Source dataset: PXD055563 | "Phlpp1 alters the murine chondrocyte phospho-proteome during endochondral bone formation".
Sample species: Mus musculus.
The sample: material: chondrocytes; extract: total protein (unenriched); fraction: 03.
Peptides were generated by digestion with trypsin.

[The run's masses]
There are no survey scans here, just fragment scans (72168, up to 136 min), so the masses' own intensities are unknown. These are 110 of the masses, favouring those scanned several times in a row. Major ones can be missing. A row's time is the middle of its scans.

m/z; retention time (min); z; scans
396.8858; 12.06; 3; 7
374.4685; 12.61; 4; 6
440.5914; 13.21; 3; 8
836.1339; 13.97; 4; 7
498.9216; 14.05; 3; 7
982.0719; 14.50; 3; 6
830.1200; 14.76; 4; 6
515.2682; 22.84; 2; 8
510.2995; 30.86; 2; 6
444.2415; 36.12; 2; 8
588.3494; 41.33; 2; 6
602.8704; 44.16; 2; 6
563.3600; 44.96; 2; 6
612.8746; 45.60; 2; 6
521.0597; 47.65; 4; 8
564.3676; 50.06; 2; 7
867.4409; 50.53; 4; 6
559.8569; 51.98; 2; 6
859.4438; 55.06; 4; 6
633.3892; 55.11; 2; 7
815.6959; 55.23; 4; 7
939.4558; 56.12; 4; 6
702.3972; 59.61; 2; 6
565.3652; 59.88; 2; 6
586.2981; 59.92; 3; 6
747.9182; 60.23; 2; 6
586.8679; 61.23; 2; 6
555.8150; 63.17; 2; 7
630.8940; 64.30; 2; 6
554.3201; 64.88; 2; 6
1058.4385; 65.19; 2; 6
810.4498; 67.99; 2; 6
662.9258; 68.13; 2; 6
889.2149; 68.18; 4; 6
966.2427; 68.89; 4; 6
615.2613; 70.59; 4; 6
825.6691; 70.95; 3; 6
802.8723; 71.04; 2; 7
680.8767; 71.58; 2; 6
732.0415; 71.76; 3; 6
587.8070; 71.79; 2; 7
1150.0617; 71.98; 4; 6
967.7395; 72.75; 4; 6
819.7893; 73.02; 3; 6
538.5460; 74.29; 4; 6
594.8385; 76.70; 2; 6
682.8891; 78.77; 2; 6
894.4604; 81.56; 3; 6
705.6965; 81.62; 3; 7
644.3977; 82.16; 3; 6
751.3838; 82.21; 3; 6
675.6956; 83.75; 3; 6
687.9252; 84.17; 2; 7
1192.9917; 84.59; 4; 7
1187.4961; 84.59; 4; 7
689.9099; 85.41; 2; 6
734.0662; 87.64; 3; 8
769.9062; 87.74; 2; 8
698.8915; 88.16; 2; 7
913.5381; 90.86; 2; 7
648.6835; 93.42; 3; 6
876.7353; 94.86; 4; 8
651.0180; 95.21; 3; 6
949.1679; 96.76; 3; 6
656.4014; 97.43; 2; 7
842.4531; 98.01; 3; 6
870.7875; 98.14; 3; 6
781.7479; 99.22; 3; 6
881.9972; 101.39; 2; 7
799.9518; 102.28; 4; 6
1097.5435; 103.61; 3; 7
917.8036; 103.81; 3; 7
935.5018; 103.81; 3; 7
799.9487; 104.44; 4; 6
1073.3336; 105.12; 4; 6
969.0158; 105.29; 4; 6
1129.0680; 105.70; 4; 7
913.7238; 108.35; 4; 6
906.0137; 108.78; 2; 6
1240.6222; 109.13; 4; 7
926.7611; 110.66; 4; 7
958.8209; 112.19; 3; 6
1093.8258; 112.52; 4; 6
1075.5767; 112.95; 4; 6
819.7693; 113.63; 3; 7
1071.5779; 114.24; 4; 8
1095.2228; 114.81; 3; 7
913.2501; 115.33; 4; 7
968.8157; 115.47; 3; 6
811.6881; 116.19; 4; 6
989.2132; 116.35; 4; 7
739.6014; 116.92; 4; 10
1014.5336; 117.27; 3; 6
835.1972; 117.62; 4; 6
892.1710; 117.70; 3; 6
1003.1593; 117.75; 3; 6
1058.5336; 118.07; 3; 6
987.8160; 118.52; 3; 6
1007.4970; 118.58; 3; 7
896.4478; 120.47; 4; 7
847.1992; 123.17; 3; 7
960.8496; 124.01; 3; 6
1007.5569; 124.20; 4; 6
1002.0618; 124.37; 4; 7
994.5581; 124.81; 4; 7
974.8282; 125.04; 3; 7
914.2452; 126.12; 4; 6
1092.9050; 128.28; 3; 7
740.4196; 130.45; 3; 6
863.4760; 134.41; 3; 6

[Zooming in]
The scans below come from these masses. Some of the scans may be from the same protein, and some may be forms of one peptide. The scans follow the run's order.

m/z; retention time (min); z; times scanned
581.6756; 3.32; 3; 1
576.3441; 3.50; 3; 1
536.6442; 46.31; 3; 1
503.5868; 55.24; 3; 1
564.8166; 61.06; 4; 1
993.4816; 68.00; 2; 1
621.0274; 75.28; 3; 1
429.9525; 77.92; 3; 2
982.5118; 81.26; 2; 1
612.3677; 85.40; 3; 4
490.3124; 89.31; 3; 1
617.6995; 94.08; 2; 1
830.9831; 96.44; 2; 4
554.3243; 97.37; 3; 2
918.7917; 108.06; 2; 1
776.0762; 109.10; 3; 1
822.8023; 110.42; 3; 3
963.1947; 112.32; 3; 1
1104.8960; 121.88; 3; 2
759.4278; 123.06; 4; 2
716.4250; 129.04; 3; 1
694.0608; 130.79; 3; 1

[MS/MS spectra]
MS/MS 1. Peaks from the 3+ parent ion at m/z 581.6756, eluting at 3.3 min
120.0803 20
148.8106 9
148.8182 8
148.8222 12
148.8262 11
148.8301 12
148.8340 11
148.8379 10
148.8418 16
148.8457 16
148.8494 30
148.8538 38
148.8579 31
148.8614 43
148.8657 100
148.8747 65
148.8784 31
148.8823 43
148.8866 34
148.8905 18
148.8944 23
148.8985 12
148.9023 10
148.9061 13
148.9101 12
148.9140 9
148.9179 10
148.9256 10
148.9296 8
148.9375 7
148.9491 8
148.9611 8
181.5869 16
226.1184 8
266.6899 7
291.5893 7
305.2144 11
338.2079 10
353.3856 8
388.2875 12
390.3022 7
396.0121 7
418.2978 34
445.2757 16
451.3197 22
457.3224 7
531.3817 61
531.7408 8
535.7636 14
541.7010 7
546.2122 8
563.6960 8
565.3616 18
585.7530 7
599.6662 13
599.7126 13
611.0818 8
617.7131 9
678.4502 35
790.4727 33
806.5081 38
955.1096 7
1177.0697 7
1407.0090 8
Best match: [TMTpro]-LIFQM[Oxidation]PQNK[TMTpro] (confident, 99%)
Annotation:
120.0803 20 F immonium
148.8106 9 none
148.8182 8 none
148.8222 12 none
148.8262 11 none
148.8301 12 none
148.8340 11 none
148.8379 10 none
148.8418 16 none
148.8457 16 none
148.8494 30 none
148.8538 38 none
148.8579 31 none
148.8614 43 none
148.8657 100 none
148.8747 65 none
148.8784 31 none
148.8823 43 none
148.8866 34 none
148.8905 18 none
148.8944 23 none
148.8985 12 none
148.9023 10 none
148.9061 13 none
148.9101 12 none
148.9140 9 none
148.9179 10 none
148.9256 10 none
148.9296 8 none
148.9375 7 none
148.9491 8 none
148.9611 8 none
181.5869 16 none
226.1184 8 none
266.6899 7 none
291.5893 7 none
305.2144 11 tag ion
338.2079 10 none
353.3856 8 none
388.2875 12 none
390.3022 7 a1
396.0121 7 none
418.2978 34 b1
445.2757 16 none
451.3197 22 y1
457.3224 7 none
531.3817 61 b2
531.7408 8 none
535.7636 14 none
541.7010 7 none
546.2122 8 none
563.6960 8 none
565.3616 18 y2
585.7530 7 none
599.6662 13 none
599.7126 13 none
611.0818 8 none
617.7131 9 none
678.4502 35 b3
790.4727 33 y4
806.5081 38 b4
955.1096 7 none
1177.0697 7 none
1407.0090 8 none

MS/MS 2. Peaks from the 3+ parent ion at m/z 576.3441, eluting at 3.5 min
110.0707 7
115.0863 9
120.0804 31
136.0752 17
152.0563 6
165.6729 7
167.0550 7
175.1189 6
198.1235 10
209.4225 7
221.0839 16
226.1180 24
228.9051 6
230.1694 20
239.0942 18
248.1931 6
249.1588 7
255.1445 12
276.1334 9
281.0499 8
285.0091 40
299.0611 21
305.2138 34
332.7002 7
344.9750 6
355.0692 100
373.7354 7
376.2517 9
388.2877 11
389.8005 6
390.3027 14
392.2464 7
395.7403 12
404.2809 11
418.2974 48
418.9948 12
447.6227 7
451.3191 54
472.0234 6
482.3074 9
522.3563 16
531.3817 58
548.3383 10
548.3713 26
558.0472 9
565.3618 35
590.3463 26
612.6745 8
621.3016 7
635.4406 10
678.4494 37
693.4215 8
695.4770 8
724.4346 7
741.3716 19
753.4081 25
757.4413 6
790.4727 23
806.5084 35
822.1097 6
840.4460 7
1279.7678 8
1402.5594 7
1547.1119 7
Against scan 1, the neutral mass is about 15.99 Da lighter. Recurring here: scan 1's b1, b2, b3, b4, y1, y2 and y4.
Best match: [TMTpro]-LIFQMPQNK[TMTpro] (confident, 99%)
Annotation:
110.0707 7 none
115.0863 9 none
120.0804 31 F immonium
136.0752 17 none
152.0563 6 none
165.6729 7 none
167.0550 7 none
175.1189 6 none
198.1235 10 none
209.4225 7 none
221.0839 16 none
226.1180 24 none
228.9051 6 none
230.1694 20 none
239.0942 18 none
248.1931 6 none
249.1588 7 none
255.1445 12 none
276.1334 9 none
281.0499 8 none
285.0091 40 none
299.0611 21 none
305.2138 34 tag ion
332.7002 7 none
344.9750 6 none
355.0692 100 none
373.7354 7 none
376.2517 9 none
388.2877 11 none
389.8005 6 none
390.3027 14 a1
392.2464 7 none
395.7403 12 y4 2+
404.2809 11 none
418.2974 48 b1
418.9948 12 none
447.6227 7 none
451.3191 54 y1
472.0234 6 none
482.3074 9 none
522.3563 16 none
531.3817 58 b2
548.3383 10 y2-NH3
548.3713 26 none
558.0472 9 none
565.3618 35 y2
590.3463 26 none
612.6745 8 none
621.3016 7 none
635.4406 10 none
678.4494 37 b3
693.4215 8 y3
695.4770 8 none
724.4346 7 none
741.3716 19 none
753.4081 25 none
757.4413 6 none
790.4727 23 y4
806.5084 35 b4
822.1097 6 none
840.4460 7 none
1279.7678 8 none
1402.5594 7 none
1547.1119 7 none

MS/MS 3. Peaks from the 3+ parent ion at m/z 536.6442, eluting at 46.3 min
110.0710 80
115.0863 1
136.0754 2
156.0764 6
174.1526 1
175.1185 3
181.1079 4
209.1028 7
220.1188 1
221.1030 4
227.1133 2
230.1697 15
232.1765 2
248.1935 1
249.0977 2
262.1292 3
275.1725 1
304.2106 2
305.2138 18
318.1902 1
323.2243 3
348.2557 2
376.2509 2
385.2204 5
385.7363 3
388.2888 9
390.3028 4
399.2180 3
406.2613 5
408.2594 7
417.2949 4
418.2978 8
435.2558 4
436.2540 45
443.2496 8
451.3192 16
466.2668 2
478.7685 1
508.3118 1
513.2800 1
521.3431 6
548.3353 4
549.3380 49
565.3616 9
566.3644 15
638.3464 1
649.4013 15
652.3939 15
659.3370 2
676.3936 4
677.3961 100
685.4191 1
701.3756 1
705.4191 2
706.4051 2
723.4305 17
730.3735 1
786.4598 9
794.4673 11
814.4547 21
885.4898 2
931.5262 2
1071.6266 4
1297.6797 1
Best match: [TMTpro]-MLQHAASNK[TMTpro] (confident, 99%)
Annotation:
110.0710 80 H immonium
115.0863 1 none
136.0754 2 none
156.0764 6 none
174.1526 1 none
175.1185 3 none
181.1079 4 internal HA-CO
209.1028 7 internal HA
220.1188 1 none
221.1030 4 none
227.1133 2 none
230.1697 15 none
232.1765 2 none
248.1935 1 none
249.0977 2 none
262.1292 3 none
275.1725 1 none
304.2106 2 none
305.2138 18 tag ion
318.1902 1 y3-NH3 2+
323.2243 3 none
348.2557 2 none
376.2509 2 none
385.2204 5 none
385.7363 3 none
388.2888 9 none
390.3028 4 none
399.2180 3 b4-NH3 2+
406.2613 5 none
408.2594 7 a1
417.2949 4 none
418.2978 8 none
435.2558 4 none
436.2540 45 b1
443.2496 8 b5 2+
451.3192 16 y1
466.2668 2 y6 2+
478.7685 1 b6 2+
508.3118 1 none
513.2800 1 b7-H2O 2+
521.3431 6 a2
548.3353 4 y2-NH3
549.3380 49 b2
565.3616 9 y2
566.3644 15 none
638.3464 1 none
649.4013 15 a3
652.3939 15 y3
659.3370 2 none
676.3936 4 none
677.3961 100 b3
685.4191 1 none
701.3756 1 none
705.4191 2 y4-H2O
706.4051 2 y4-NH3
723.4305 17 y4
730.3735 1 none
786.4598 9 a4
794.4673 11 y5
814.4547 21 b4
885.4898 2 b5
931.5262 2 y6
1071.6266 4 none
1297.6797 1 none

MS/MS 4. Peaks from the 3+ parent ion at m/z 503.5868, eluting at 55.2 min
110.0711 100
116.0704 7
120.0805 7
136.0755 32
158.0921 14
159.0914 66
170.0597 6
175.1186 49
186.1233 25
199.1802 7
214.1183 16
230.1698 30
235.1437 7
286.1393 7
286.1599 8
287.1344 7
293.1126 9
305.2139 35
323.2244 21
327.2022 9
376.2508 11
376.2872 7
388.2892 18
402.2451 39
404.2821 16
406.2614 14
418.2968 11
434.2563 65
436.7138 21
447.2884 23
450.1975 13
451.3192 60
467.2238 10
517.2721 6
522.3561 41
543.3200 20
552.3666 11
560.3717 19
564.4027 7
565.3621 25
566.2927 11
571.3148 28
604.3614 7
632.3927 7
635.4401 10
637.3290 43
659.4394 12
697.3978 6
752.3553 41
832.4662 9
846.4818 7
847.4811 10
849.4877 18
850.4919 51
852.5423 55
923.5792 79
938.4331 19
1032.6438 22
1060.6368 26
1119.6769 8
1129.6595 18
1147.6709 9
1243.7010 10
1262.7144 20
Best match: [TMTpro]-EHWDAVYER (confident, 99%)
Annotation:
110.0711 100 H immonium
116.0704 7 none
120.0805 7 none
136.0755 32 Y immonium
158.0921 14 y1-NH3
159.0914 66 W immonium
170.0597 6 none
175.1186 49 y1
186.1233 25 none
199.1802 7 none
214.1183 16 none
230.1698 30 none
235.1437 7 none
286.1393 7 internal DAV
286.1599 8 b2 2+
287.1344 7 y2-NH3
293.1126 9 none
305.2139 35 tag ion
323.2244 21 none
327.2022 9 none
376.2508 11 none
376.2872 7 none
388.2892 18 none
402.2451 39 none
404.2821 16 none
406.2614 14 a1
418.2968 11 none
434.2563 65 b1
436.7138 21 b4 2+
447.2884 23 none
450.1975 13 y3-NH3
451.3192 60 none
467.2238 10 y3
517.2721 6 none
522.3561 41 none
543.3200 20 a2
552.3666 11 none
560.3717 19 none
564.4027 7 none
565.3621 25 none
566.2927 11 y4
571.3148 28 b2
604.3614 7 none
632.3927 7 none
635.4401 10 none
637.3290 43 y5
659.4394 12 none
697.3978 6 none
752.3553 41 y6
832.4662 9 none
846.4818 7 none
847.4811 10 none
849.4877 18 none
850.4919 51 none
852.5423 55 none
923.5792 79 none
938.4331 19 y7
1032.6438 22 none
1060.6368 26 none
1119.6769 8 none
1129.6595 18 none
1147.6709 9 none
1243.7010 10 none
1262.7144 20 none

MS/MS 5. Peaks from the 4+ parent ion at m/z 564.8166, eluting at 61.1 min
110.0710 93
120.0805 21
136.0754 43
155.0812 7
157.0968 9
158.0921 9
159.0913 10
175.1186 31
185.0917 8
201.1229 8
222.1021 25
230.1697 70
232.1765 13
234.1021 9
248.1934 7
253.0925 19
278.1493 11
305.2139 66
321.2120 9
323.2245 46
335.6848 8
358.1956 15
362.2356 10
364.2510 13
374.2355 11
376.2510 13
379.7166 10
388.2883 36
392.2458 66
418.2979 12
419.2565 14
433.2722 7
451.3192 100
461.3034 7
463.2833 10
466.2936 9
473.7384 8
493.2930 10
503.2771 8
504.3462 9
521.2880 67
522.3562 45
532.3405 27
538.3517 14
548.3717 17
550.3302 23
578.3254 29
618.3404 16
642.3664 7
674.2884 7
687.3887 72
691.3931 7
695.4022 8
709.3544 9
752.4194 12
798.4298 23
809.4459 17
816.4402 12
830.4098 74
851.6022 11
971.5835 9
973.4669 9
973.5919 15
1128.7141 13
Best match: [TMTpro]-SWHDIEK[TMTpro]DN[Deamidated]AK[TMTpro] (confident, 98%)
Annotation:
110.0710 93 H immonium
120.0805 21 none
136.0754 43 none
155.0812 7 none
157.0968 9 none
158.0921 9 none
159.0913 10 W immonium
175.1186 31 none
185.0917 8 none
201.1229 8 none
222.1021 25 none
230.1697 70 none
232.1765 13 none
234.1021 9 none
248.1934 7 none
253.0925 19 none
278.1493 11 none
305.2139 66 tag ion
321.2120 9 none
323.2245 46 none
335.6848 8 none
358.1956 15 b3 2+
362.2356 10 none
364.2510 13 a1
374.2355 11 none
376.2510 13 none
379.7166 10 none
388.2883 36 none
392.2458 66 b1
418.2979 12 none
419.2565 14 none
433.2722 7 none
451.3192 100 y1
461.3034 7 none
463.2833 10 none
466.2936 9 none
473.7384 8 none
493.2930 10 none
503.2771 8 none
504.3462 9 y2-H2O
521.2880 67 none
522.3562 45 y2
532.3405 27 none
538.3517 14 none
548.3717 17 none
550.3302 23 a2
578.3254 29 b2
618.3404 16 none
642.3664 7 none
674.2884 7 none
687.3887 72 a3
691.3931 7 none
695.4022 8 none
709.3544 9 none
752.4194 12 none
798.4298 23 none
809.4459 17 none
816.4402 12 none
830.4098 74 b4
851.6022 11 none
971.5835 9 none
973.4669 9 none
973.5919 15 none
1128.7141 13 none

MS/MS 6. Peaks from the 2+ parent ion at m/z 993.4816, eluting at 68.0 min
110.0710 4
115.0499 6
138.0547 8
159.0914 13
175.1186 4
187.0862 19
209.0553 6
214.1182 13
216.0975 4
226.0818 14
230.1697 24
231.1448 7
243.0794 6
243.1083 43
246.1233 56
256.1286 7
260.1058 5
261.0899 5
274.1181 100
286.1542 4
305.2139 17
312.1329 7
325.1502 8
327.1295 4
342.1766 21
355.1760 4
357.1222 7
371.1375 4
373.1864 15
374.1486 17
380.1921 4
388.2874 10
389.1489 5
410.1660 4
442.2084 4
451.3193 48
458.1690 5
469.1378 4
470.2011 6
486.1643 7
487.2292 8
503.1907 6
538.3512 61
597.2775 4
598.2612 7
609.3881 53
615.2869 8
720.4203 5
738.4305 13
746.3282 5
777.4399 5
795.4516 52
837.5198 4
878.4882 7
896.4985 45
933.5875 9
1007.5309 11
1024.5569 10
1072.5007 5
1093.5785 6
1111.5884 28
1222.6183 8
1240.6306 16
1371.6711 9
Best match: SWVNQMESQTGEASK[TMTpro] (confident, 99%)
Annotation:
110.0710 4 none
115.0499 6 none
138.0547 8 none
159.0914 13 W immonium
175.1186 4 none
187.0862 19 none
209.0553 6 none
214.1182 13 internal VN
216.0975 4 internal SQ
226.0818 14 none
230.1697 24 none
231.1448 7 none
243.0794 6 internal ME-H2O
243.1083 43 internal NQ
246.1233 56 a2
256.1286 7 none
260.1058 5 internal QM
261.0899 5 internal ME
274.1181 100 b2
286.1542 4 internal WV
305.2139 17 tag ion
312.1329 7 none
325.1502 8 none
327.1295 4 none
342.1766 21 internal VNQ
355.1760 4 b3-H2O
357.1222 7 none
371.1375 4 internal QME-H2O
373.1864 15 b3
374.1486 17 internal NQM
380.1921 4 none
388.2874 10 none
389.1489 5 internal QME
410.1660 4 none
442.2084 4 none
451.3193 48 y1
458.1690 5 none
469.1378 4 none
470.2011 6 b4-NH3
486.1643 7 none
487.2292 8 b4
503.1907 6 internal NQME
538.3512 61 y2
597.2775 4 b5-H2O
598.2612 7 b5-NH3
609.3881 53 y3
615.2869 8 b5
720.4203 5 y4-H2O
738.4305 13 y4
746.3282 5 b6
777.4399 5 y5-H2O
795.4516 52 y5
837.5198 4 none
878.4882 7 y6-H2O
896.4985 45 y6
933.5875 9 none
1007.5309 11 y7-NH3
1024.5569 10 y7
1072.5007 5 none
1093.5785 6 y8-H2O
1111.5884 28 y8
1222.6183 8 y9-H2O
1240.6306 16 y9
1371.6711 9 y10

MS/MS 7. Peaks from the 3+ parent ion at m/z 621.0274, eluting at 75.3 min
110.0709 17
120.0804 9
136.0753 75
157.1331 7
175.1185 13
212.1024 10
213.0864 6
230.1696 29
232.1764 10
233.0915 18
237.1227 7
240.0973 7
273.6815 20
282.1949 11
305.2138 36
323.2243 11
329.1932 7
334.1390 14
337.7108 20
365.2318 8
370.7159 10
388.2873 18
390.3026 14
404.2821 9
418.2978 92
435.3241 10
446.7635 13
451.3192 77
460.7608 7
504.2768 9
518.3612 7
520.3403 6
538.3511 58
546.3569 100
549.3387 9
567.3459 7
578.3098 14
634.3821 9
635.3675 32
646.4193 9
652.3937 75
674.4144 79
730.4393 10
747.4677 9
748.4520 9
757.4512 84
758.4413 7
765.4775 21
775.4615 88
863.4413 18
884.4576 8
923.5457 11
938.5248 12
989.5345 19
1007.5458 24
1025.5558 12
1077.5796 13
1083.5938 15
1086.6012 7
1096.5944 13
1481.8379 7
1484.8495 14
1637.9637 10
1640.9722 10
Best match: [TMTpro]-LQQTYSALNSK[TMTpro] (confident, 99%)
Annotation:
110.0709 17 none
120.0804 9 none
136.0753 75 Y immonium
157.1331 7 none
175.1185 13 none
212.1024 10 none
213.0864 6 none
230.1696 29 none
232.1764 10 none
233.0915 18 none
237.1227 7 none
240.0973 7 none
273.6815 20 none
282.1949 11 none
305.2138 36 tag ion
323.2243 11 none
329.1932 7 none
334.1390 14 none
337.7108 20 none
365.2318 8 none
370.7159 10 none
388.2873 18 none
390.3026 14 a1
404.2821 9 none
418.2978 92 b1
435.3241 10 none
446.7635 13 none
451.3192 77 y1
460.7608 7 none
504.2768 9 none
518.3612 7 a2
520.3403 6 y2-H2O
538.3511 58 y2
546.3569 100 b2
549.3387 9 none
567.3459 7 none
578.3098 14 none
634.3821 9 y3-H2O
635.3675 32 y3-NH3
646.4193 9 a3
652.3937 75 y3
674.4144 79 b3
730.4393 10 none
747.4677 9 y4-H2O
748.4520 9 y4-NH3
757.4512 84 b4-H2O
758.4413 7 b4-NH3
765.4775 21 y4
775.4615 88 b4
863.4413 18 none
884.4576 8 none
923.5457 11 y6
938.5248 12 b5
989.5345 19 none
1007.5458 24 b6-H2O
1025.5558 12 b6
1077.5796 13 none
1083.5938 15 none
1086.6012 7 y7
1096.5944 13 b7
1481.8379 7 none
1484.8495 14 none
1637.9637 10 none
1640.9722 10 none

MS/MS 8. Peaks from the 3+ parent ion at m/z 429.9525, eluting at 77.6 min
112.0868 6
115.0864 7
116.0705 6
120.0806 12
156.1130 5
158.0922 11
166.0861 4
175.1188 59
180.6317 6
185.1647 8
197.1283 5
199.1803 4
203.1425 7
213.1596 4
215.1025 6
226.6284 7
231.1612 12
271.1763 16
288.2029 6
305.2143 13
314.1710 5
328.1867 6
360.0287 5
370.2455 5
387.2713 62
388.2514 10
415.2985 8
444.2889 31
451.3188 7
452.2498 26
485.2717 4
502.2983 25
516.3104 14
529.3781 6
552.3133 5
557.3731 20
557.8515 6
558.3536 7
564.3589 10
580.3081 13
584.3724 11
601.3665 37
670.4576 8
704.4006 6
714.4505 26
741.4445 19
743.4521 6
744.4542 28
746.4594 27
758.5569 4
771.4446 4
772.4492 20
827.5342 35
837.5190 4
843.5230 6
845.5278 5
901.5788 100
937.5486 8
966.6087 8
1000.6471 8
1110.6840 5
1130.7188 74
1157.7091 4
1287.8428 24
Best match: [TMTpro]-RLIVDVIR (confident, 99%)
Annotation:
112.0868 6 R-NH3 immonium
115.0864 7 none
116.0705 6 none
120.0806 12 none
156.1130 5 none
158.0922 11 y1-NH3
166.0861 4 none
175.1188 59 y1
180.6317 6 none
185.1647 8 internal IV-CO
197.1283 5 none
199.1803 4 none
203.1425 7 none
213.1596 4 internal IV
215.1025 6 internal VD
226.6284 7 none
231.1612 12 b1 2+
271.1763 16 y2-NH3
288.2029 6 y2
305.2143 13 tag ion
314.1710 5 internal VDV
328.1867 6 internal IVD
360.0287 5 none
370.2455 5 y3-NH3
387.2713 62 y3
388.2514 10 none
415.2985 8 none
444.2889 31 none
451.3188 7 none
452.2498 26 none
485.2717 4 y4-NH3
502.2983 25 y4
516.3104 14 none
529.3781 6 none
552.3133 5 none
557.3731 20 b7 2+
557.8515 6 none
558.3536 7 none
564.3589 10 none
580.3081 13 none
584.3724 11 none
601.3665 37 y5
670.4576 8 b3-NH3
704.4006 6 none
714.4505 26 y6
741.4445 19 none
743.4521 6 none
744.4542 28 none
746.4594 27 none
758.5569 4 none
771.4446 4 none
772.4492 20 none
827.5342 35 y7
837.5190 4 none
843.5230 6 none
845.5278 5 none
901.5788 100 b5
937.5486 8 none
966.6087 8 none
1000.6471 8 b6
1110.6840 5 none
1130.7188 74 none
1157.7091 4 none
1287.8428 24 parent

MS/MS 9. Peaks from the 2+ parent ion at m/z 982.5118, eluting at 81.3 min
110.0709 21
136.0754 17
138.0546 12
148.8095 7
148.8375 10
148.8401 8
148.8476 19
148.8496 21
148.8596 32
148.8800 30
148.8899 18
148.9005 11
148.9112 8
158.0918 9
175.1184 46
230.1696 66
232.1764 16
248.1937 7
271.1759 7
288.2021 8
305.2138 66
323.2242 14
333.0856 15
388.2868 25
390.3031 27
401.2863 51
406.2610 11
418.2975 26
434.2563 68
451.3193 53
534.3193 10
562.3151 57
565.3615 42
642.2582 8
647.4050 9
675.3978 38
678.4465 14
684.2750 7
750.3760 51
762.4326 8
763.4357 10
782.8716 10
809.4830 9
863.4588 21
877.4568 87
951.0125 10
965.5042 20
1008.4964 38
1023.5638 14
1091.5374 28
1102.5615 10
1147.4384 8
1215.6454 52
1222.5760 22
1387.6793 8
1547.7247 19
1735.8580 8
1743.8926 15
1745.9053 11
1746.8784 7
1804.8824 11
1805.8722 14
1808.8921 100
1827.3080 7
Best match: [TMTpro]-EQLSDMM[Oxidation]MINK[TMTpro] (fairly confident, 90%)
Annotation:
110.0709 21 none
136.0754 17 none
138.0546 12 none
148.8095 7 none
148.8375 10 none
148.8401 8 none
148.8476 19 none
148.8496 21 none
148.8596 32 none
148.8800 30 none
148.8899 18 none
148.9005 11 none
148.9112 8 none
158.0918 9 none
175.1184 46 none
230.1696 66 none
232.1764 16 none
248.1937 7 none
271.1759 7 none
288.2021 8 none
305.2138 66 tag ion
323.2242 14 none
333.0856 15 none
388.2868 25 none
390.3031 27 none
401.2863 51 none
406.2610 11 a1
418.2975 26 none
434.2563 68 b1
451.3193 53 y1
534.3193 10 a2
562.3151 57 b2
565.3615 42 y2
642.2582 8 none
647.4050 9 a3
675.3978 38 b3
678.4465 14 y3
684.2750 7 none
750.3760 51 none
762.4326 8 b4
763.4357 10 none
782.8716 10 none
809.4830 9 y4
863.4588 21 none
877.4568 87 b5
951.0125 10 none
965.5042 20 none
1008.4964 38 b6
1023.5638 14 y6-CH4SO
1091.5374 28 b7-CH4SO
1102.5615 10 none
1147.4384 8 none
1215.6454 52 none
1222.5760 22 b8-CH4SO
1387.6793 8 none
1547.7247 19 none
1735.8580 8 none
1743.8926 15 none
1745.9053 11 none
1746.8784 7 none
1804.8824 11 none
1805.8722 14 none
1808.8921 100 none
1827.3080 7 none

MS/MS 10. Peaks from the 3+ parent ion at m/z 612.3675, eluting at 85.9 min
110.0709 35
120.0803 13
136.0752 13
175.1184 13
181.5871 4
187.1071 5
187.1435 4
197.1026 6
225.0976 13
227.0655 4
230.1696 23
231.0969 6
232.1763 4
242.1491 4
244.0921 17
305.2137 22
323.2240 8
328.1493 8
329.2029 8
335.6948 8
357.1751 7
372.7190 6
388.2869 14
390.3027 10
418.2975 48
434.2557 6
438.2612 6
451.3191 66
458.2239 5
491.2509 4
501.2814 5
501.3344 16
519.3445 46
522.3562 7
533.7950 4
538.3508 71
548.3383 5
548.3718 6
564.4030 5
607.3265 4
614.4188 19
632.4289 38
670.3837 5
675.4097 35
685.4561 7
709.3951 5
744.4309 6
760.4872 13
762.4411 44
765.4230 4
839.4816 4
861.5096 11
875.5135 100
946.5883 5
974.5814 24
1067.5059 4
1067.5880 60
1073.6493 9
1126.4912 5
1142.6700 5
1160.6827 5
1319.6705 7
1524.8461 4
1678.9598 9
Best match: [TMTpro]-ITLQDVVSHSK[TMTpro] (confident, 99%)
Annotation:
110.0709 35 H immonium
120.0803 13 none
136.0752 13 none
175.1184 13 none
181.5871 4 none
187.1071 5 internal VS
187.1435 4 none
197.1026 6 internal SH-CO
225.0976 13 internal SH
227.0655 4 none
230.1696 23 none
231.0969 6 none
232.1763 4 none
242.1491 4 internal LQ
244.0921 17 internal QD
305.2137 22 tag ion
323.2240 8 none
328.1493 8 none
329.2029 8 y3-H2O 2+
335.6948 8 none
357.1751 7 internal LQD
372.7190 6 y4-H2O 2+
388.2869 14 none
390.3027 10 a1
418.2975 48 b1
434.2557 6 none
438.2612 6 none
451.3191 66 y1
458.2239 5 internal TLQD
491.2509 4 none
501.2814 5 none
501.3344 16 b2-H2O
519.3445 46 b2
522.3562 7 none
533.7950 4 none
538.3508 71 y2
548.3383 5 none
548.3718 6 none
564.4030 5 none
607.3265 4 none
614.4188 19 b3-H2O
632.4289 38 b3
670.3837 5 none
675.4097 35 y3
685.4561 7 none
709.3951 5 y10 2+
744.4309 6 y4-H2O
760.4872 13 b4
762.4411 44 y4
765.4230 4 none
839.4816 4 none
861.5096 11 y5
875.5135 100 b5
946.5883 5 a6
974.5814 24 b6
1067.5059 4 none
1067.5880 60 none
1073.6493 9 b7
1126.4912 5 none
1142.6700 5 b8-H2O
1160.6827 5 b8
1319.6705 7 none
1524.8461 4 none
1678.9598 9 none

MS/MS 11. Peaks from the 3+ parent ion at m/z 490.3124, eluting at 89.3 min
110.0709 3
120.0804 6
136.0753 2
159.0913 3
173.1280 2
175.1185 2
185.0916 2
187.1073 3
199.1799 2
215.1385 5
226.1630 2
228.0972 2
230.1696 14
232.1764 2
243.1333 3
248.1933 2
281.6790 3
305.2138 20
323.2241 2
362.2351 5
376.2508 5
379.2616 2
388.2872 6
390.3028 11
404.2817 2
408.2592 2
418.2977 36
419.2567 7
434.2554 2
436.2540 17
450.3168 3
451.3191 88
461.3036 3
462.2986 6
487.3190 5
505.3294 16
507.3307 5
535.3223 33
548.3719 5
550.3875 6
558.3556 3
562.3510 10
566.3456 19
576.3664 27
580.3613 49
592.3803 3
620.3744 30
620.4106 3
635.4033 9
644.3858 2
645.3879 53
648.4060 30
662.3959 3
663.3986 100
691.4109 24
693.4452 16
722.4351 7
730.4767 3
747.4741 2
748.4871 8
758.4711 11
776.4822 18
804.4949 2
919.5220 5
Best match: [TMTpro]-LSASILEK[TMTpro] (confident, 99%)
Annotation:
110.0709 3 none
120.0804 6 none
136.0753 2 none
159.0913 3 none
173.1280 2 none
175.1185 2 none
185.0916 2 none
187.1073 3 none
199.1799 2 none
215.1385 5 internal LE-CO
226.1630 2 y1 2+
228.0972 2 none
230.1696 14 none
232.1764 2 none
243.1333 3 internal LE
248.1933 2 none
281.6790 3 y2-H2O 2+
305.2138 20 tag ion
323.2241 2 none
362.2351 5 none
376.2508 5 none
379.2616 2 none
388.2872 6 none
390.3028 11 a1
404.2817 2 none
408.2592 2 none
418.2977 36 b1
419.2567 7 none
434.2554 2 none
436.2540 17 none
450.3168 3 none
451.3191 88 y1
461.3036 3 none
462.2986 6 none
487.3190 5 b2-H2O
505.3294 16 b2
507.3307 5 none
535.3223 33 none
548.3719 5 a3
550.3875 6 none
558.3556 3 b3-H2O
562.3510 10 y2-H2O
566.3456 19 none
576.3664 27 b3
580.3613 49 y2
592.3803 3 none
620.3744 30 none
620.4106 3 none
635.4033 9 a4
644.3858 2 none
645.3879 53 b4-H2O
648.4060 30 none
662.3959 3 none
663.3986 100 b4
691.4109 24 none
693.4452 16 y3
722.4351 7 none
730.4767 3 none
747.4741 2 none
748.4871 8 a5
758.4711 11 b5-H2O
776.4822 18 b5
804.4949 2 none
919.5220 5 none

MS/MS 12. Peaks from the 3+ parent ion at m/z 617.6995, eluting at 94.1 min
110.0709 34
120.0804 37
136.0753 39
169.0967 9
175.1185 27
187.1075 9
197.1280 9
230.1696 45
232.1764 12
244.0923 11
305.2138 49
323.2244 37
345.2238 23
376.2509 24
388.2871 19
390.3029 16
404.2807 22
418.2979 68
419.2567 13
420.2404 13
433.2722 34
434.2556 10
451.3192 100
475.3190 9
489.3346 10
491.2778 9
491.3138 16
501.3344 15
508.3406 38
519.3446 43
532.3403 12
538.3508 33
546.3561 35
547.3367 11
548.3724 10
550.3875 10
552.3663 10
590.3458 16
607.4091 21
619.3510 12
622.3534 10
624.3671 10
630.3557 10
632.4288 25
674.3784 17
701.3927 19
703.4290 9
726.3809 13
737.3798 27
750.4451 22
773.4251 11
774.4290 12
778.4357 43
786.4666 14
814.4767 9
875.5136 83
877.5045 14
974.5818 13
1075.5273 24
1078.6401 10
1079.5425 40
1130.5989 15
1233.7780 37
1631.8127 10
Relative to scan 10, this peptide measures about 16.00 Da heavier. The peaks in common include that scan's b1, b2, b3, b5, b6, y1 and y2. Shifted by that mass: scan 10's y4 to 778.4357, y5 to 877.5045.
Best match: [TMTpro]-ITLQDVVSH[Oxidation]SK[TMTpro] (leaning, 75%)
Annotation:
110.0709 34 H immonium
120.0804 37 none
136.0753 39 none
169.0967 9 none
175.1185 27 none
187.1075 9 none
197.1280 9 none
230.1696 45 none
232.1764 12 none
244.0923 11 none
305.2138 49 tag ion
323.2244 37 none
345.2238 23 none
376.2509 24 none
388.2871 19 none
390.3029 16 a1
404.2807 22 none
418.2979 68 b1
419.2567 13 none
420.2404 13 none
433.2722 34 none
434.2556 10 none
451.3192 100 y1
475.3190 9 none
489.3346 10 none
491.2778 9 none
491.3138 16 none
501.3344 15 b2-H2O
508.3406 38 none
519.3446 43 b2
532.3403 12 none
538.3508 33 y2
546.3561 35 none
547.3367 11 none
548.3724 10 none
550.3875 10 none
552.3663 10 none
590.3458 16 none
607.4091 21 none
619.3510 12 none
622.3534 10 none
624.3671 10 none
630.3557 10 none
632.4288 25 b3
674.3784 17 y3-NH3
701.3927 19 none
703.4290 9 none
726.3809 13 none
737.3798 27 none
750.4451 22 none
773.4251 11 none
774.4290 12 none
778.4357 43 y4
786.4666 14 none
814.4767 9 none
875.5136 83 b5
877.5045 14 y5
974.5818 13 b6
1075.5273 24 none
1078.6401 10 none
1079.5425 40 none
1130.5989 15 none
1233.7780 37 none
1631.8127 10 none

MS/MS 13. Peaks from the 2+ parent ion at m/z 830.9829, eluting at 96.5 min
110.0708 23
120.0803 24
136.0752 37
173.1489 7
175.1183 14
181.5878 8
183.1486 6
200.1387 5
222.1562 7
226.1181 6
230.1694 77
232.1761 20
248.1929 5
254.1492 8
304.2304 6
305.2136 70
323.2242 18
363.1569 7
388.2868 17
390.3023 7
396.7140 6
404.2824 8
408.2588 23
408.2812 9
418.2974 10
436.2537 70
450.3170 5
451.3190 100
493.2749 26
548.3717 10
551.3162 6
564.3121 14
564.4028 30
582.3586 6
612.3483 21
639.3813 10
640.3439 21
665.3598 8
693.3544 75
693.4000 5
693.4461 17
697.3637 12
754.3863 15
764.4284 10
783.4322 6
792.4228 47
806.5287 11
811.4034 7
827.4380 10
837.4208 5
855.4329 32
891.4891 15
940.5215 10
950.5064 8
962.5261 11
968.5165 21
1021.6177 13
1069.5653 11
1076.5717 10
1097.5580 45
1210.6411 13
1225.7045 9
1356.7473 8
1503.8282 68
Best match: [TMTpro]-MGFGGTLEIK[TMTpro] (confident, 99%)
Annotation:
110.0708 23 none
120.0803 24 F immonium
136.0752 37 none
173.1489 7 none
175.1183 14 none
181.5878 8 none
183.1486 6 none
200.1387 5 none
222.1562 7 none
226.1181 6 none
230.1694 77 none
232.1761 20 none
248.1929 5 none
254.1492 8 none
304.2304 6 none
305.2136 70 tag ion
323.2242 18 none
363.1569 7 none
388.2868 17 none
390.3023 7 none
396.7140 6 none
404.2824 8 none
408.2588 23 a1
408.2812 9 none
418.2974 10 none
436.2537 70 b1
450.3170 5 none
451.3190 100 y1
493.2749 26 b2
548.3717 10 none
551.3162 6 none
564.3121 14 none
564.4028 30 y2
582.3586 6 none
612.3483 21 a3
639.3813 10 none
640.3439 21 b3
665.3598 8 none
693.3544 75 none
693.4000 5 none
693.4461 17 y3
697.3637 12 b4
754.3863 15 b5
764.4284 10 none
783.4322 6 none
792.4228 47 none
806.5287 11 y4
811.4034 7 none
827.4380 10 a6
837.4208 5 b6-H2O
855.4329 32 b6
891.4891 15 none
940.5215 10 a7
950.5064 8 b7-H2O
962.5261 11 none
968.5165 21 b7
1021.6177 13 y7
1069.5653 11 a8
1076.5717 10 none
1097.5580 45 b8
1210.6411 13 b9
1225.7045 9 y9
1356.7473 8 none
1503.8282 68 none
Likely also present: [TMTpro]-MQEVVANLQYDDGSGMK[TMTpro]/3 at m/z 831.76, with b2 564.3121, y2 582.3586, y3 639.3813, b3 693.3544, y5 783.4322, b4 792.4228, b5 891.4891, b6 962.5261, b7 1076.5717

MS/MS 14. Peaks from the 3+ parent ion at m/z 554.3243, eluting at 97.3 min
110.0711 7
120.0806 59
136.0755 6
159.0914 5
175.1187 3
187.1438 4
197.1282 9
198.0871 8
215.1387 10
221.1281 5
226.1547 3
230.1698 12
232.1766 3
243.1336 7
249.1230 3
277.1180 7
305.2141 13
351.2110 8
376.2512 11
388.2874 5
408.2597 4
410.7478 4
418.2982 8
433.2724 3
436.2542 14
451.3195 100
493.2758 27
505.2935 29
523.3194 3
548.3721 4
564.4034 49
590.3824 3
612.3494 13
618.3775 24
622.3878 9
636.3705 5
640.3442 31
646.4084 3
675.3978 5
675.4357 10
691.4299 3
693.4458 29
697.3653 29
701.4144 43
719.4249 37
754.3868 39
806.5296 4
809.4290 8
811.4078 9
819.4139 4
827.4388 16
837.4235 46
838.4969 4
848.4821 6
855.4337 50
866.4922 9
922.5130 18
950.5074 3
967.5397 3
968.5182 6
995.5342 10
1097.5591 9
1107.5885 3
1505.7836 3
The same neutral mass as scan 13, at another charge. The peaks in common include that scan's b5, b6, b7, b8, y1, y2, y3 and y4.
Best match: [TMTpro]-MGFGGTLEIK[TMTpro] (confident, 99%)
Annotation:
110.0711 7 none
120.0806 59 F immonium
136.0755 6 none
159.0914 5 none
175.1187 3 none
187.1438 4 internal TL-CO
197.1282 9 internal TL-H2O
198.0871 8 none
215.1387 10 internal TL
221.1281 5 none
226.1547 3 none
230.1698 12 none
232.1766 3 none
243.1336 7 internal LE
249.1230 3 none
277.1180 7 none
305.2141 13 tag ion
351.2110 8 none
376.2512 11 none
388.2874 5 none
408.2597 4 a1
410.7478 4 none
418.2982 8 none
433.2724 3 none
436.2542 14 b1
451.3195 100 y1
493.2758 27 b2
505.2935 29 none
523.3194 3 none
548.3721 4 none
564.4034 49 y2
590.3824 3 none
612.3494 13 a3
618.3775 24 none
622.3878 9 none
636.3705 5 none
640.3442 31 b3
646.4084 3 none
675.3978 5 none
675.4357 10 y3-H2O
691.4299 3 none
693.4458 29 y3
697.3653 29 b4
701.4144 43 none
719.4249 37 none
754.3868 39 b5
806.5296 4 y4
809.4290 8 none
811.4078 9 none
819.4139 4 none
827.4388 16 a6
837.4235 46 b6-H2O
838.4969 4 none
848.4821 6 none
855.4337 50 b6
866.4922 9 none
922.5130 18 none
950.5074 3 b7-H2O
967.5397 3 none
968.5182 6 b7
995.5342 10 none
1097.5591 9 b8
1107.5885 3 none
1505.7836 3 none

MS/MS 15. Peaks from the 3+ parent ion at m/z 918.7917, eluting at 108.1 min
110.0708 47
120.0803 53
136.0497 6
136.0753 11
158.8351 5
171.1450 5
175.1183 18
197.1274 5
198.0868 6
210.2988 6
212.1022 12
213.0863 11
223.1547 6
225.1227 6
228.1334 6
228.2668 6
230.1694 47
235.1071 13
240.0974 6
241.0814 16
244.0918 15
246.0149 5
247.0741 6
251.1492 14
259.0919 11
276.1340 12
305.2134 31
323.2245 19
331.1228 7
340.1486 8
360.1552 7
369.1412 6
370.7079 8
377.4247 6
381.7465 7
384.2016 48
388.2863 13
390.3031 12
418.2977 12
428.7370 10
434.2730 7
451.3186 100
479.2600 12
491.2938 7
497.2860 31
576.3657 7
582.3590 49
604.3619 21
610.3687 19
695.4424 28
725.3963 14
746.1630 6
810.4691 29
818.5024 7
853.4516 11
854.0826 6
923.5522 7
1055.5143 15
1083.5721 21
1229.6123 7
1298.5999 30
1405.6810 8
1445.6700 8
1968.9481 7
Best match: FVHLLDQSDQDFQEELDLMK[TMTpro] (confident, 99%)
Annotation:
110.0708 47 H immonium
120.0803 53 F immonium
136.0497 6 none
136.0753 11 none
158.8351 5 none
171.1450 5 none
175.1183 18 none
197.1274 5 none
198.0868 6 none
210.2988 6 none
212.1022 12 none
213.0863 11 none
223.1547 6 internal HL-CO
225.1227 6 none
228.1334 6 none
228.2668 6 none
230.1694 47 none
235.1071 13 none
240.0974 6 none
241.0814 16 internal EE-H2O
244.0918 15 internal DQ
246.0149 5 none
247.0741 6 none
251.1492 14 internal HL
259.0919 11 internal EE
276.1340 12 internal FQ
305.2134 31 tag ion
323.2245 19 none
331.1228 7 internal DQS
340.1486 8 none
360.1552 7 internal DLM
369.1412 6 none
370.7079 8 none
377.4247 6 none
381.7465 7 none
384.2016 48 b3
388.2863 13 none
390.3031 12 none
418.2977 12 none
428.7370 10 none
434.2730 7 none
451.3186 100 y1
479.2600 12 internal HLLD
491.2938 7 none
497.2860 31 b4
576.3657 7 none
582.3590 49 y2
604.3619 21 none
610.3687 19 b5
695.4424 28 y3
725.3963 14 b6
746.1630 6 none
810.4691 29 y4
818.5024 7 none
853.4516 11 b7
854.0826 6 none
923.5522 7 y5
1055.5143 15 b9
1083.5721 21 none
1229.6123 7 none
1298.5999 30 b11
1405.6810 8 none
1445.6700 8 b12
1968.9481 7 none

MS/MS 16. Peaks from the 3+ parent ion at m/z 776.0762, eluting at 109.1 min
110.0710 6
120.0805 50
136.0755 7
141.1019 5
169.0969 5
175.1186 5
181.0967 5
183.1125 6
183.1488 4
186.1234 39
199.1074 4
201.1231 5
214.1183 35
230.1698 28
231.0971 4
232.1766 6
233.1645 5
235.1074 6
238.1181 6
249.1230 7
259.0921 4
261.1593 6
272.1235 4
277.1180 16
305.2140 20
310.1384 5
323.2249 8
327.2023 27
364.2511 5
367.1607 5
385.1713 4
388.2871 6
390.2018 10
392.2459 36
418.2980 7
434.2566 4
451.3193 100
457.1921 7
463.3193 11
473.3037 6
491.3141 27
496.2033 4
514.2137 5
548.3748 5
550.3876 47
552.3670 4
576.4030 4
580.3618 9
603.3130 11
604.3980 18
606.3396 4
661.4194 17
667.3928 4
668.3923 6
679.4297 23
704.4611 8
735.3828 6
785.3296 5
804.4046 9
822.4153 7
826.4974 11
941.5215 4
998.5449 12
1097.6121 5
Best match: NVIFEIGPTEEVGDFEVK[TMTpro] (confident, 99%)
Annotation:
110.0710 6 none
120.0805 50 F immonium
136.0755 7 none
141.1019 5 none
169.0969 5 none
175.1186 5 none
181.0967 5 internal PT-H2O
183.1125 6 none
183.1488 4 none
186.1234 39 a2
199.1074 4 internal PT
201.1231 5 none
214.1183 35 b2
230.1698 28 none
231.0971 4 internal TE
232.1766 6 none
233.1645 5 internal IF-CO
235.1074 6 none
238.1181 6 none
249.1230 7 internal FE-CO
259.0921 4 internal EE
261.1593 6 internal IF
272.1235 4 internal VGD
277.1180 16 internal FE
305.2140 20 tag ion
310.1384 5 none
323.2249 8 none
327.2023 27 b3
364.2511 5 none
367.1607 5 none
385.1713 4 internal GPTE
388.2871 6 none
390.2018 10 internal IFE
392.2459 36 none
418.2980 7 none
434.2566 4 none
451.3193 100 y1
457.1921 7 internal PTEE
463.3193 11 none
473.3037 6 none
491.3141 27 none
496.2033 4 none
514.2137 5 none
548.3748 5 none
550.3876 47 y2
552.3670 4 none
576.4030 4 none
580.3618 9 none
603.3130 11 b5
604.3980 18 none
606.3396 4 none
661.4194 17 y3-H2O
667.3928 4 none
668.3923 6 none
679.4297 23 y3
704.4611 8 none
735.3828 6 none
785.3296 5 none
804.4046 9 none
822.4153 7 none
826.4974 11 y4
941.5215 4 y5
998.5449 12 y6
1097.6121 5 y7

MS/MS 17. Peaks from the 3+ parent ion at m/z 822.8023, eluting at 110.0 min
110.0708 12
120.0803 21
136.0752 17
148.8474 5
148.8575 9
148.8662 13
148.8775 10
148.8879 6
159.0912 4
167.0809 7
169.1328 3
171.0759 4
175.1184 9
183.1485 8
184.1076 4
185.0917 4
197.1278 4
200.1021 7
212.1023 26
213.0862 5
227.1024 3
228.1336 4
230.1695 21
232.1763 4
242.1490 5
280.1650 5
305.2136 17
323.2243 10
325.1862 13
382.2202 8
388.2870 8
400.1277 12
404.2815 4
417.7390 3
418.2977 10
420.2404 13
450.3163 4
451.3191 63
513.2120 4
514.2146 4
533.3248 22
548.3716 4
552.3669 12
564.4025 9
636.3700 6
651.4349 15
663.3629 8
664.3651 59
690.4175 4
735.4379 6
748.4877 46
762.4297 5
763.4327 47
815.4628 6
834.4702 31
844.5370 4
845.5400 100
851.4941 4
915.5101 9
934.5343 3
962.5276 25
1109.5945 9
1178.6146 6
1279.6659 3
Best match: [TMTpro]-DLMVAQFSTPNLPPSLK[TMTpro] (confident, 99%)
Annotation:
110.0708 12 none
120.0803 21 F immonium
136.0752 17 none
148.8474 5 none
148.8575 9 none
148.8662 13 none
148.8775 10 none
148.8879 6 none
159.0912 4 none
167.0809 7 internal PS-H2O
169.1328 3 none
171.0759 4 none
175.1184 9 none
183.1485 8 none
184.1076 4 internal PN-CO
185.0917 4 internal PS
197.1278 4 none
200.1021 7 internal AQ
212.1023 26 internal PN
213.0862 5 none
227.1024 3 none
228.1336 4 internal NL
230.1695 21 none
232.1763 4 none
242.1490 5 none
280.1650 5 none
305.2136 17 tag ion
323.2243 10 none
325.1862 13 internal PNL
382.2202 8 none
388.2870 8 none
400.1277 12 none
404.2815 4 none
417.7390 3 none
418.2977 10 none
420.2404 13 b1
450.3163 4 none
451.3191 63 y1
513.2120 4 none
514.2146 4 none
533.3248 22 b2
548.3716 4 none
552.3669 12 none
564.4025 9 y2
636.3700 6 a3
651.4349 15 y3
663.3629 8 none
664.3651 59 b3
690.4175 4 none
735.4379 6 a4
748.4877 46 y4
762.4297 5 none
763.4327 47 b4
815.4628 6 none
834.4702 31 b5
844.5370 4 none
845.5400 100 y5
851.4941 4 none
915.5101 9 none
934.5343 3 a6
962.5276 25 b6
1109.5945 9 b7
1178.6146 6 b8-H2O
1279.6659 3 b9-H2O

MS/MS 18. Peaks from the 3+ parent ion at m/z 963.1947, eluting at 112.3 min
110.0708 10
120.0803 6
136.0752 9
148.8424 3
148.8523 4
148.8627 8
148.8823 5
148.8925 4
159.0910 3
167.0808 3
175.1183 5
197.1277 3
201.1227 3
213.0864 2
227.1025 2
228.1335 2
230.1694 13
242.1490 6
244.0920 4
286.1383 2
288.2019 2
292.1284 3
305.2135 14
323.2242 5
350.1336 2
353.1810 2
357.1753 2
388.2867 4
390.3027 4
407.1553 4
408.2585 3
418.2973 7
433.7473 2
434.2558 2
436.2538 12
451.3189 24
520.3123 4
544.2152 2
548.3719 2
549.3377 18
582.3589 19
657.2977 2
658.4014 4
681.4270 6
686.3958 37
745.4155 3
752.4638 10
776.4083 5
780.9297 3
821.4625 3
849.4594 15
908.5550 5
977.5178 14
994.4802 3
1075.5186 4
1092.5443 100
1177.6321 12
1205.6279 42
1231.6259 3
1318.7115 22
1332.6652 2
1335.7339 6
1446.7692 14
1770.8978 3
Best match: [TMTpro]-MLHYQDLLQLQYEGVAVMK[TMTpro] (confident, 99%)
Annotation:
110.0708 10 H immonium
120.0803 6 none
136.0752 9 Y immonium
148.8424 3 none
148.8523 4 none
148.8627 8 none
148.8823 5 none
148.8925 4 none
159.0910 3 none
167.0808 3 none
175.1183 5 none
197.1277 3 none
201.1227 3 none
213.0864 2 none
227.1025 2 none
228.1335 2 internal GVA
230.1694 13 none
242.1490 6 internal LQ
244.0920 4 internal QD
286.1383 2 internal EGV
288.2019 2 none
292.1284 3 internal YQ
305.2135 14 tag ion
323.2242 5 none
350.1336 2 internal YEG
353.1810 2 none
357.1753 2 internal QDL
388.2867 4 none
390.3027 4 none
407.1553 4 internal YQD
408.2585 3 a1
418.2973 7 none
433.7473 2 none
434.2558 2 none
436.2538 12 b1
451.3189 24 y1
520.3123 4 none
544.2152 2 internal HYQD
548.3719 2 none
549.3377 18 b2
582.3589 19 y2
657.2977 2 none
658.4014 4 a3
681.4270 6 y3
686.3958 37 b3
745.4155 3 none
752.4638 10 y4
776.4083 5 none
780.9297 3 none
821.4625 3 a4
849.4594 15 b4
908.5550 5 y6
977.5178 14 b5
994.4802 3 none
1075.5186 4 b6-NH3
1092.5443 100 b6
1177.6321 12 a7
1205.6279 42 b7
1231.6259 3 none
1318.7115 22 b8
1332.6652 2 none
1335.7339 6 none
1446.7692 14 b9
1770.8978 3 none

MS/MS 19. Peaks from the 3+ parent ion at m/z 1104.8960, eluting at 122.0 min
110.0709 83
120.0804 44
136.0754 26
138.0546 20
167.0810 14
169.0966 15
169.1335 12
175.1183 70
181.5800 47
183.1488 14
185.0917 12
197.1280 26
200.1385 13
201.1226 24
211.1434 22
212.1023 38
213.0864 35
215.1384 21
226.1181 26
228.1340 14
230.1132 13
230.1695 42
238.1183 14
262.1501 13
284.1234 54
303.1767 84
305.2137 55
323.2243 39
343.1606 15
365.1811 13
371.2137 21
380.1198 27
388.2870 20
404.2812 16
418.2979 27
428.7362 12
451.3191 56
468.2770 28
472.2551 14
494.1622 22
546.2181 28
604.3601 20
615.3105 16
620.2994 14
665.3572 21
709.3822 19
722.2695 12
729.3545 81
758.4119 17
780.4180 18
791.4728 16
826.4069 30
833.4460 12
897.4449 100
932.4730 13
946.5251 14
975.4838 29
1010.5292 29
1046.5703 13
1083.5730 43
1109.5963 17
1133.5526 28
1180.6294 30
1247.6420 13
Best match: [TMTpro]-YM[Oxidation]NPAIVAPDAFDIIDLSAGGQLTTDQR (fairly confident, 90%)
Annotation:
110.0709 83 none
120.0804 44 F immonium
136.0754 26 Y immonium
138.0546 20 none
167.0810 14 none
169.0966 15 none
169.1335 12 none
175.1183 70 y1
181.5800 47 none
183.1488 14 none
185.0917 12 none
197.1280 26 none
200.1385 13 none
201.1226 24 none
211.1434 22 none
212.1023 38 none
213.0864 35 none
215.1384 21 none
226.1181 26 none
228.1340 14 none
230.1132 13 none
230.1695 42 none
238.1183 14 none
262.1501 13 none
284.1234 54 internal APD
303.1767 84 y2
305.2137 55 tag ion
323.2243 39 none
343.1606 15 none
365.1811 13 none
371.2137 21 none
380.1198 27 none
388.2870 20 none
404.2812 16 none
418.2979 27 none
428.7362 12 none
451.3191 56 none
468.2770 28 b1
472.2551 14 none
494.1622 22 none
546.2181 28 internal PDAFD
604.3601 20 none
615.3105 16 b2
620.2994 14 y5
665.3572 21 b3-CH4SO
709.3822 19 none
722.2695 12 none
729.3545 81 b3
758.4119 17 none
780.4180 18 none
791.4728 16 none
826.4069 30 b4
833.4460 12 b5-CH4SO
897.4449 100 b5
932.4730 13 none
946.5251 14 b6-CH4SO
975.4838 29 y9
1010.5292 29 b6
1046.5703 13 none
1083.5730 43 none
1109.5963 17 b7
1133.5526 28 y11
1180.6294 30 b8
1247.6420 13 none

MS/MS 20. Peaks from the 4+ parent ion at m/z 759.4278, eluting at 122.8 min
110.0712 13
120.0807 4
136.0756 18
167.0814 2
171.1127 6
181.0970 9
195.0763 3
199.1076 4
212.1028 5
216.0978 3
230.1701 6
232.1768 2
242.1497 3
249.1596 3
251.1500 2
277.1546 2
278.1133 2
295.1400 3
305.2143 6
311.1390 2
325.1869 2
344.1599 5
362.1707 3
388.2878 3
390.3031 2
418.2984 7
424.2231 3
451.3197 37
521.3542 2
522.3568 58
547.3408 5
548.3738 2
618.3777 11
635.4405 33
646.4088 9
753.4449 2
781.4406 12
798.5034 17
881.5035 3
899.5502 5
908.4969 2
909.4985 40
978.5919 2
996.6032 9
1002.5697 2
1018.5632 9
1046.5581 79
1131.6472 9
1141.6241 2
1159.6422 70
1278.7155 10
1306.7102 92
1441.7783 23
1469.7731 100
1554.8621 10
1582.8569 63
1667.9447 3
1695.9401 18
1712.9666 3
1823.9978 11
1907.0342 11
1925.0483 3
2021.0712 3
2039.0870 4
Best match: [TMTpro]-LEAYQHLFYLLQTNPTYLAK[TMTpro] (confident, 99%)
Annotation:
110.0712 13 H immonium
120.0807 4 F immonium
136.0756 18 Y immonium
167.0814 2 none
171.1127 6 internal PT-CO
181.0970 9 internal PT-H2O
195.0763 3 none
199.1076 4 internal PT
212.1028 5 internal NP
216.0978 3 internal TN
230.1701 6 none
232.1768 2 none
242.1497 3 internal LQ
249.1596 3 internal YL-CO
251.1500 2 internal HL
277.1546 2 internal YL
278.1133 2 none
295.1400 3 none
305.2143 6 tag ion
311.1390 2 internal FY
325.1869 2 none
344.1599 5 internal PTY-H2O
362.1707 3 internal PTY
388.2878 3 none
390.3031 2 a1
418.2984 7 b1
424.2231 3 internal LFY
451.3197 37 y1
521.3542 2 none
522.3568 58 y2
547.3408 5 b2
548.3738 2 none
618.3777 11 b3
635.4405 33 y3
646.4088 9 none
753.4449 2 a4
781.4406 12 b4
798.5034 17 y4
881.5035 3 a5
899.5502 5 y5
908.4969 2 none
909.4985 40 b5
978.5919 2 y6-H2O
996.6032 9 y6
1002.5697 2 none
1018.5632 9 a6
1046.5581 79 b6
1131.6472 9 a7
1141.6241 2 b7-H2O
1159.6422 70 b7
1278.7155 10 a8
1306.7102 92 b8
1441.7783 23 a9
1469.7731 100 b9
1554.8621 10 a10
1582.8569 63 b10
1667.9447 3 a11
1695.9401 18 b11
1712.9666 3 none
1823.9978 11 b12
1907.0342 11 b13-H2O
1925.0483 3 b13
2021.0712 3 b14-H2O
2039.0870 4 b14

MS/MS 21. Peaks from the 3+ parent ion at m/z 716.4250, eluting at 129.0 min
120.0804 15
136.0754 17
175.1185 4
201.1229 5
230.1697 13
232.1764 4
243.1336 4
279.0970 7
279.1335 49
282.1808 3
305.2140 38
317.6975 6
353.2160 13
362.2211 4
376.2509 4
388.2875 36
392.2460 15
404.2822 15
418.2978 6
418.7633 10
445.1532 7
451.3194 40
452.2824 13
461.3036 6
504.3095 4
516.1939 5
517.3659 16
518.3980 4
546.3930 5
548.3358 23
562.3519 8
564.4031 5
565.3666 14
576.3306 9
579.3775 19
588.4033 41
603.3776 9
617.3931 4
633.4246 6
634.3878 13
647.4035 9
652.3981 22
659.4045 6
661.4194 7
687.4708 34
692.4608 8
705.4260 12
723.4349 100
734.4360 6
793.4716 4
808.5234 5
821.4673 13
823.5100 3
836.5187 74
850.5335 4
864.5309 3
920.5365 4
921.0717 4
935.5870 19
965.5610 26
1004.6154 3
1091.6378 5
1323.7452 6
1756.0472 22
Best match: [TMTpro]-FLSAIVSSVDK[TMTpro]IPY (confident, 99%)
Annotation:
120.0804 15 F immonium
136.0754 17 Y immonium
175.1185 4 none
201.1229 5 internal LS
230.1697 13 none
232.1764 4 none
243.1336 4 none
279.0970 7 none
279.1335 49 y2
282.1808 3 none
305.2140 38 tag ion
317.6975 6 none
353.2160 13 none
362.2211 4 none
376.2509 4 none
388.2875 36 none
392.2460 15 none
404.2822 15 none
418.2978 6 none
418.7633 10 none
445.1532 7 none
451.3194 40 none
452.2824 13 b1
461.3036 6 none
504.3095 4 none
516.1939 5 none
517.3659 16 none
518.3980 4 internal K[TMTpro]I-CO
546.3930 5 internal K[TMTpro]I
548.3358 23 internal DK[TMTpro]
562.3519 8 none
564.4031 5 none
565.3666 14 b2
576.3306 9 none
579.3775 19 none
588.4033 41 none
603.3776 9 none
617.3931 4 none
633.4246 6 none
634.3878 13 b3-H2O
647.4035 9 internal VDK[TMTpro]
652.3981 22 b3
659.4045 6 none
661.4194 7 internal DK[TMTpro]I
687.4708 34 none
692.4608 8 none
705.4260 12 b4-H2O
723.4349 100 b4
734.4360 6 internal SVDK[TMTpro]
793.4716 4 none
808.5234 5 a5
821.4673 13 none
823.5100 3 none
836.5187 74 b5
850.5335 4 none
864.5309 3 none
920.5365 4 none
921.0717 4 none
935.5870 19 b6
965.5610 26 none
1004.6154 3 b7-H2O
1091.6378 5 b8-H2O
1323.7452 6 b10
1756.0472 22 b11

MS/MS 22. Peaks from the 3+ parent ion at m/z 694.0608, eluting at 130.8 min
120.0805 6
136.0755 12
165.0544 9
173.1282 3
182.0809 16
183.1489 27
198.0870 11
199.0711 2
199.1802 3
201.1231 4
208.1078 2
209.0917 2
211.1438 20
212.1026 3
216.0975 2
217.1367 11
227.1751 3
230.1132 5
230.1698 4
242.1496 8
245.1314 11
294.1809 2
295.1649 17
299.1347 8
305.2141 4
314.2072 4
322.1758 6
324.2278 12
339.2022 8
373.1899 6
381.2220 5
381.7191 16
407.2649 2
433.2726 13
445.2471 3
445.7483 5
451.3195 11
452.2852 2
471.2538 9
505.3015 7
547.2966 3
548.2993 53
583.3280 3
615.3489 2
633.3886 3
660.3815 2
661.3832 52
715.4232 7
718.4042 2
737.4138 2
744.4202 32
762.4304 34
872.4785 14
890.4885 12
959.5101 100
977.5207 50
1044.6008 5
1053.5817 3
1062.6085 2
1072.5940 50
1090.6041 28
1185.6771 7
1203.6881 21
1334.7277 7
Best match: [TMTpro]-QDLTQSLIMIQPILY (confident, 99%)
Annotation:
120.0805 6 none
136.0755 12 Y immonium
165.0544 9 none
173.1282 3 internal SL-CO
182.0809 16 y1
183.1489 27 internal PI-CO
198.0870 11 internal QS-H2O
199.0711 2 none
199.1802 3 internal LI-CO
201.1231 4 internal SL
208.1078 2 none
209.0917 2 none
211.1438 20 internal PI
212.1026 3 internal TQ-H2O
216.0975 2 internal QS
217.1367 11 internal IM-CO
227.1751 3 internal LI
230.1132 5 internal TQ
230.1698 4 none
242.1496 8 internal IQ
245.1314 11 internal IM
294.1809 2 none
295.1649 17 y2
299.1347 8 none
305.2141 4 tag ion
314.2072 4 internal SLI
322.1758 6 none
324.2278 12 internal PIL
339.2022 8 internal IQP
373.1899 6 internal MIQ
381.2220 5 none
381.7191 16 none
407.2649 2 none
433.2726 13 b1
445.2471 3 internal SLIM
445.7483 5 none
451.3195 11 none
452.2852 2 internal IQPI
471.2538 9 none
505.3015 7 y4
547.2966 3 none
548.2993 53 b2
583.3280 3 none
615.3489 2 none
633.3886 3 a3
660.3815 2 none
661.3832 52 b3
715.4232 7 none
718.4042 2 none
737.4138 2 none
744.4202 32 b4-H2O
762.4304 34 b4
872.4785 14 b5-H2O
890.4885 12 b5
959.5101 100 b6-H2O
977.5207 50 b6
1044.6008 5 none
1053.5817 3 none
1062.6085 2 a7
1072.5940 50 b7-H2O
1090.6041 28 b7
1185.6771 7 b8-H2O
1203.6881 21 b8
1334.7277 7 b9

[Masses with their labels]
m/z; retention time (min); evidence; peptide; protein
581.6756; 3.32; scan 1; [TMTpro]-LIFQM[Oxidation]PQNK[TMTpro]; Iqgap1 (or a close relative)
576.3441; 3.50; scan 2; [TMTpro]-LIFQMPQNK[TMTpro]; Iqgap1 (or a close relative)
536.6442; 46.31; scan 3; [TMTpro]-MLQHAASNK[TMTpro]; Iqgap1
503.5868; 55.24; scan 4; [TMTpro]-EHWDAVYER; Eef1akmt2
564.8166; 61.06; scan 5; [TMTpro]-SWHDIEK[TMTpro]DN[Deamidated]AK[TMTpro]; Sec23a
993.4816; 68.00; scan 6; SWVNQMESQTGEASK[TMTpro]; Iqgap1
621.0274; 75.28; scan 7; [TMTpro]-LQQTYSALNSK[TMTpro]; Iqgap1
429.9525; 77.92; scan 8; [TMTpro]-RLIVDVIR; Iqgap1
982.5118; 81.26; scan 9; [TMTpro]-EQLSDMM[Oxidation]MINK[TMTpro]; Iqgap1
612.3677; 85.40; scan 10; [TMTpro]-ITLQDVVSHSK[TMTpro]; Iqgap1
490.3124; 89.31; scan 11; [TMTpro]-LSASILEK[TMTpro]; Eef1akmt2
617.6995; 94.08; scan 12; [TMTpro]-ITLQDVVSH[Oxidation]SK[TMTpro] (uncertain); Iqgap1, if the peptide is right
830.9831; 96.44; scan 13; [TMTpro]-MGFGGTLEIK[TMTpro]; Sec23a
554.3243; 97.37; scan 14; [TMTpro]-MGFGGTLEIK[TMTpro]; Sec23a
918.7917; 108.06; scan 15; FVHLLDQSDQDFQEELDLMK[TMTpro]; Iqgap1
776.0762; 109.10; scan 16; NVIFEIGPTEEVGDFEVK[TMTpro]; Iqgap1
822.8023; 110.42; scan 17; [TMTpro]-DLMVAQFSTPNLPPSLK[TMTpro]; Apeh
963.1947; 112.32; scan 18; [TMTpro]-MLHYQDLLQLQYEGVAVMK[TMTpro]; Iqgap1
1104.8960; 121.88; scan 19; [TMTpro]-YM[Oxidation]NPAIVAPDAFDIIDLSAGGQLTTDQR; Iqgap1
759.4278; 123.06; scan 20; [TMTpro]-LEAYQHLFYLLQTNPTYLAK[TMTpro]; Iqgap1
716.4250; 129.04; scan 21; [TMTpro]-FLSAIVSSVDK[TMTpro]IPY; Iqgap1
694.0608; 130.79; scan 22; [TMTpro]-QDLTQSLIMIQPILY; Sec23a (or a close relative)

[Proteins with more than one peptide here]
- Scans 1, 2, 3, 6, 7, 8, 9, 10, 15, 16, 18, 19, 20 and 21: 13 peptides of Ras GTPase-activating-like protein IQGAP1 (Iqgap1, Q9JKF1). These scans cover residues 872-891, 925-935, 943-953, 969-997, 1097-1111, 1145-1158, 1195-1222, 1231-1239, 1390-1397, 1506-1516, 1587-1604 and 1616-1634 of its 1657 residues. 1 of the peptides could also come from a close relative. Scan 12 may belong here too.
- Scans 4 and 11: 2 peptides of EEF1A lysine methyltransferase 2 (Eef1akmt2, Q9D853). These scans cover residues 36-44 and 117-124 of its 244 residues.
- Scans 5, 13, 14 and 22: 3 peptides of Protein transport protein Sec23A (Sec23a, Q01405). These scans cover residues 312-322, 400-409 and 610-624 of its 765 residues. 1 of the peptides could also come from a close relative.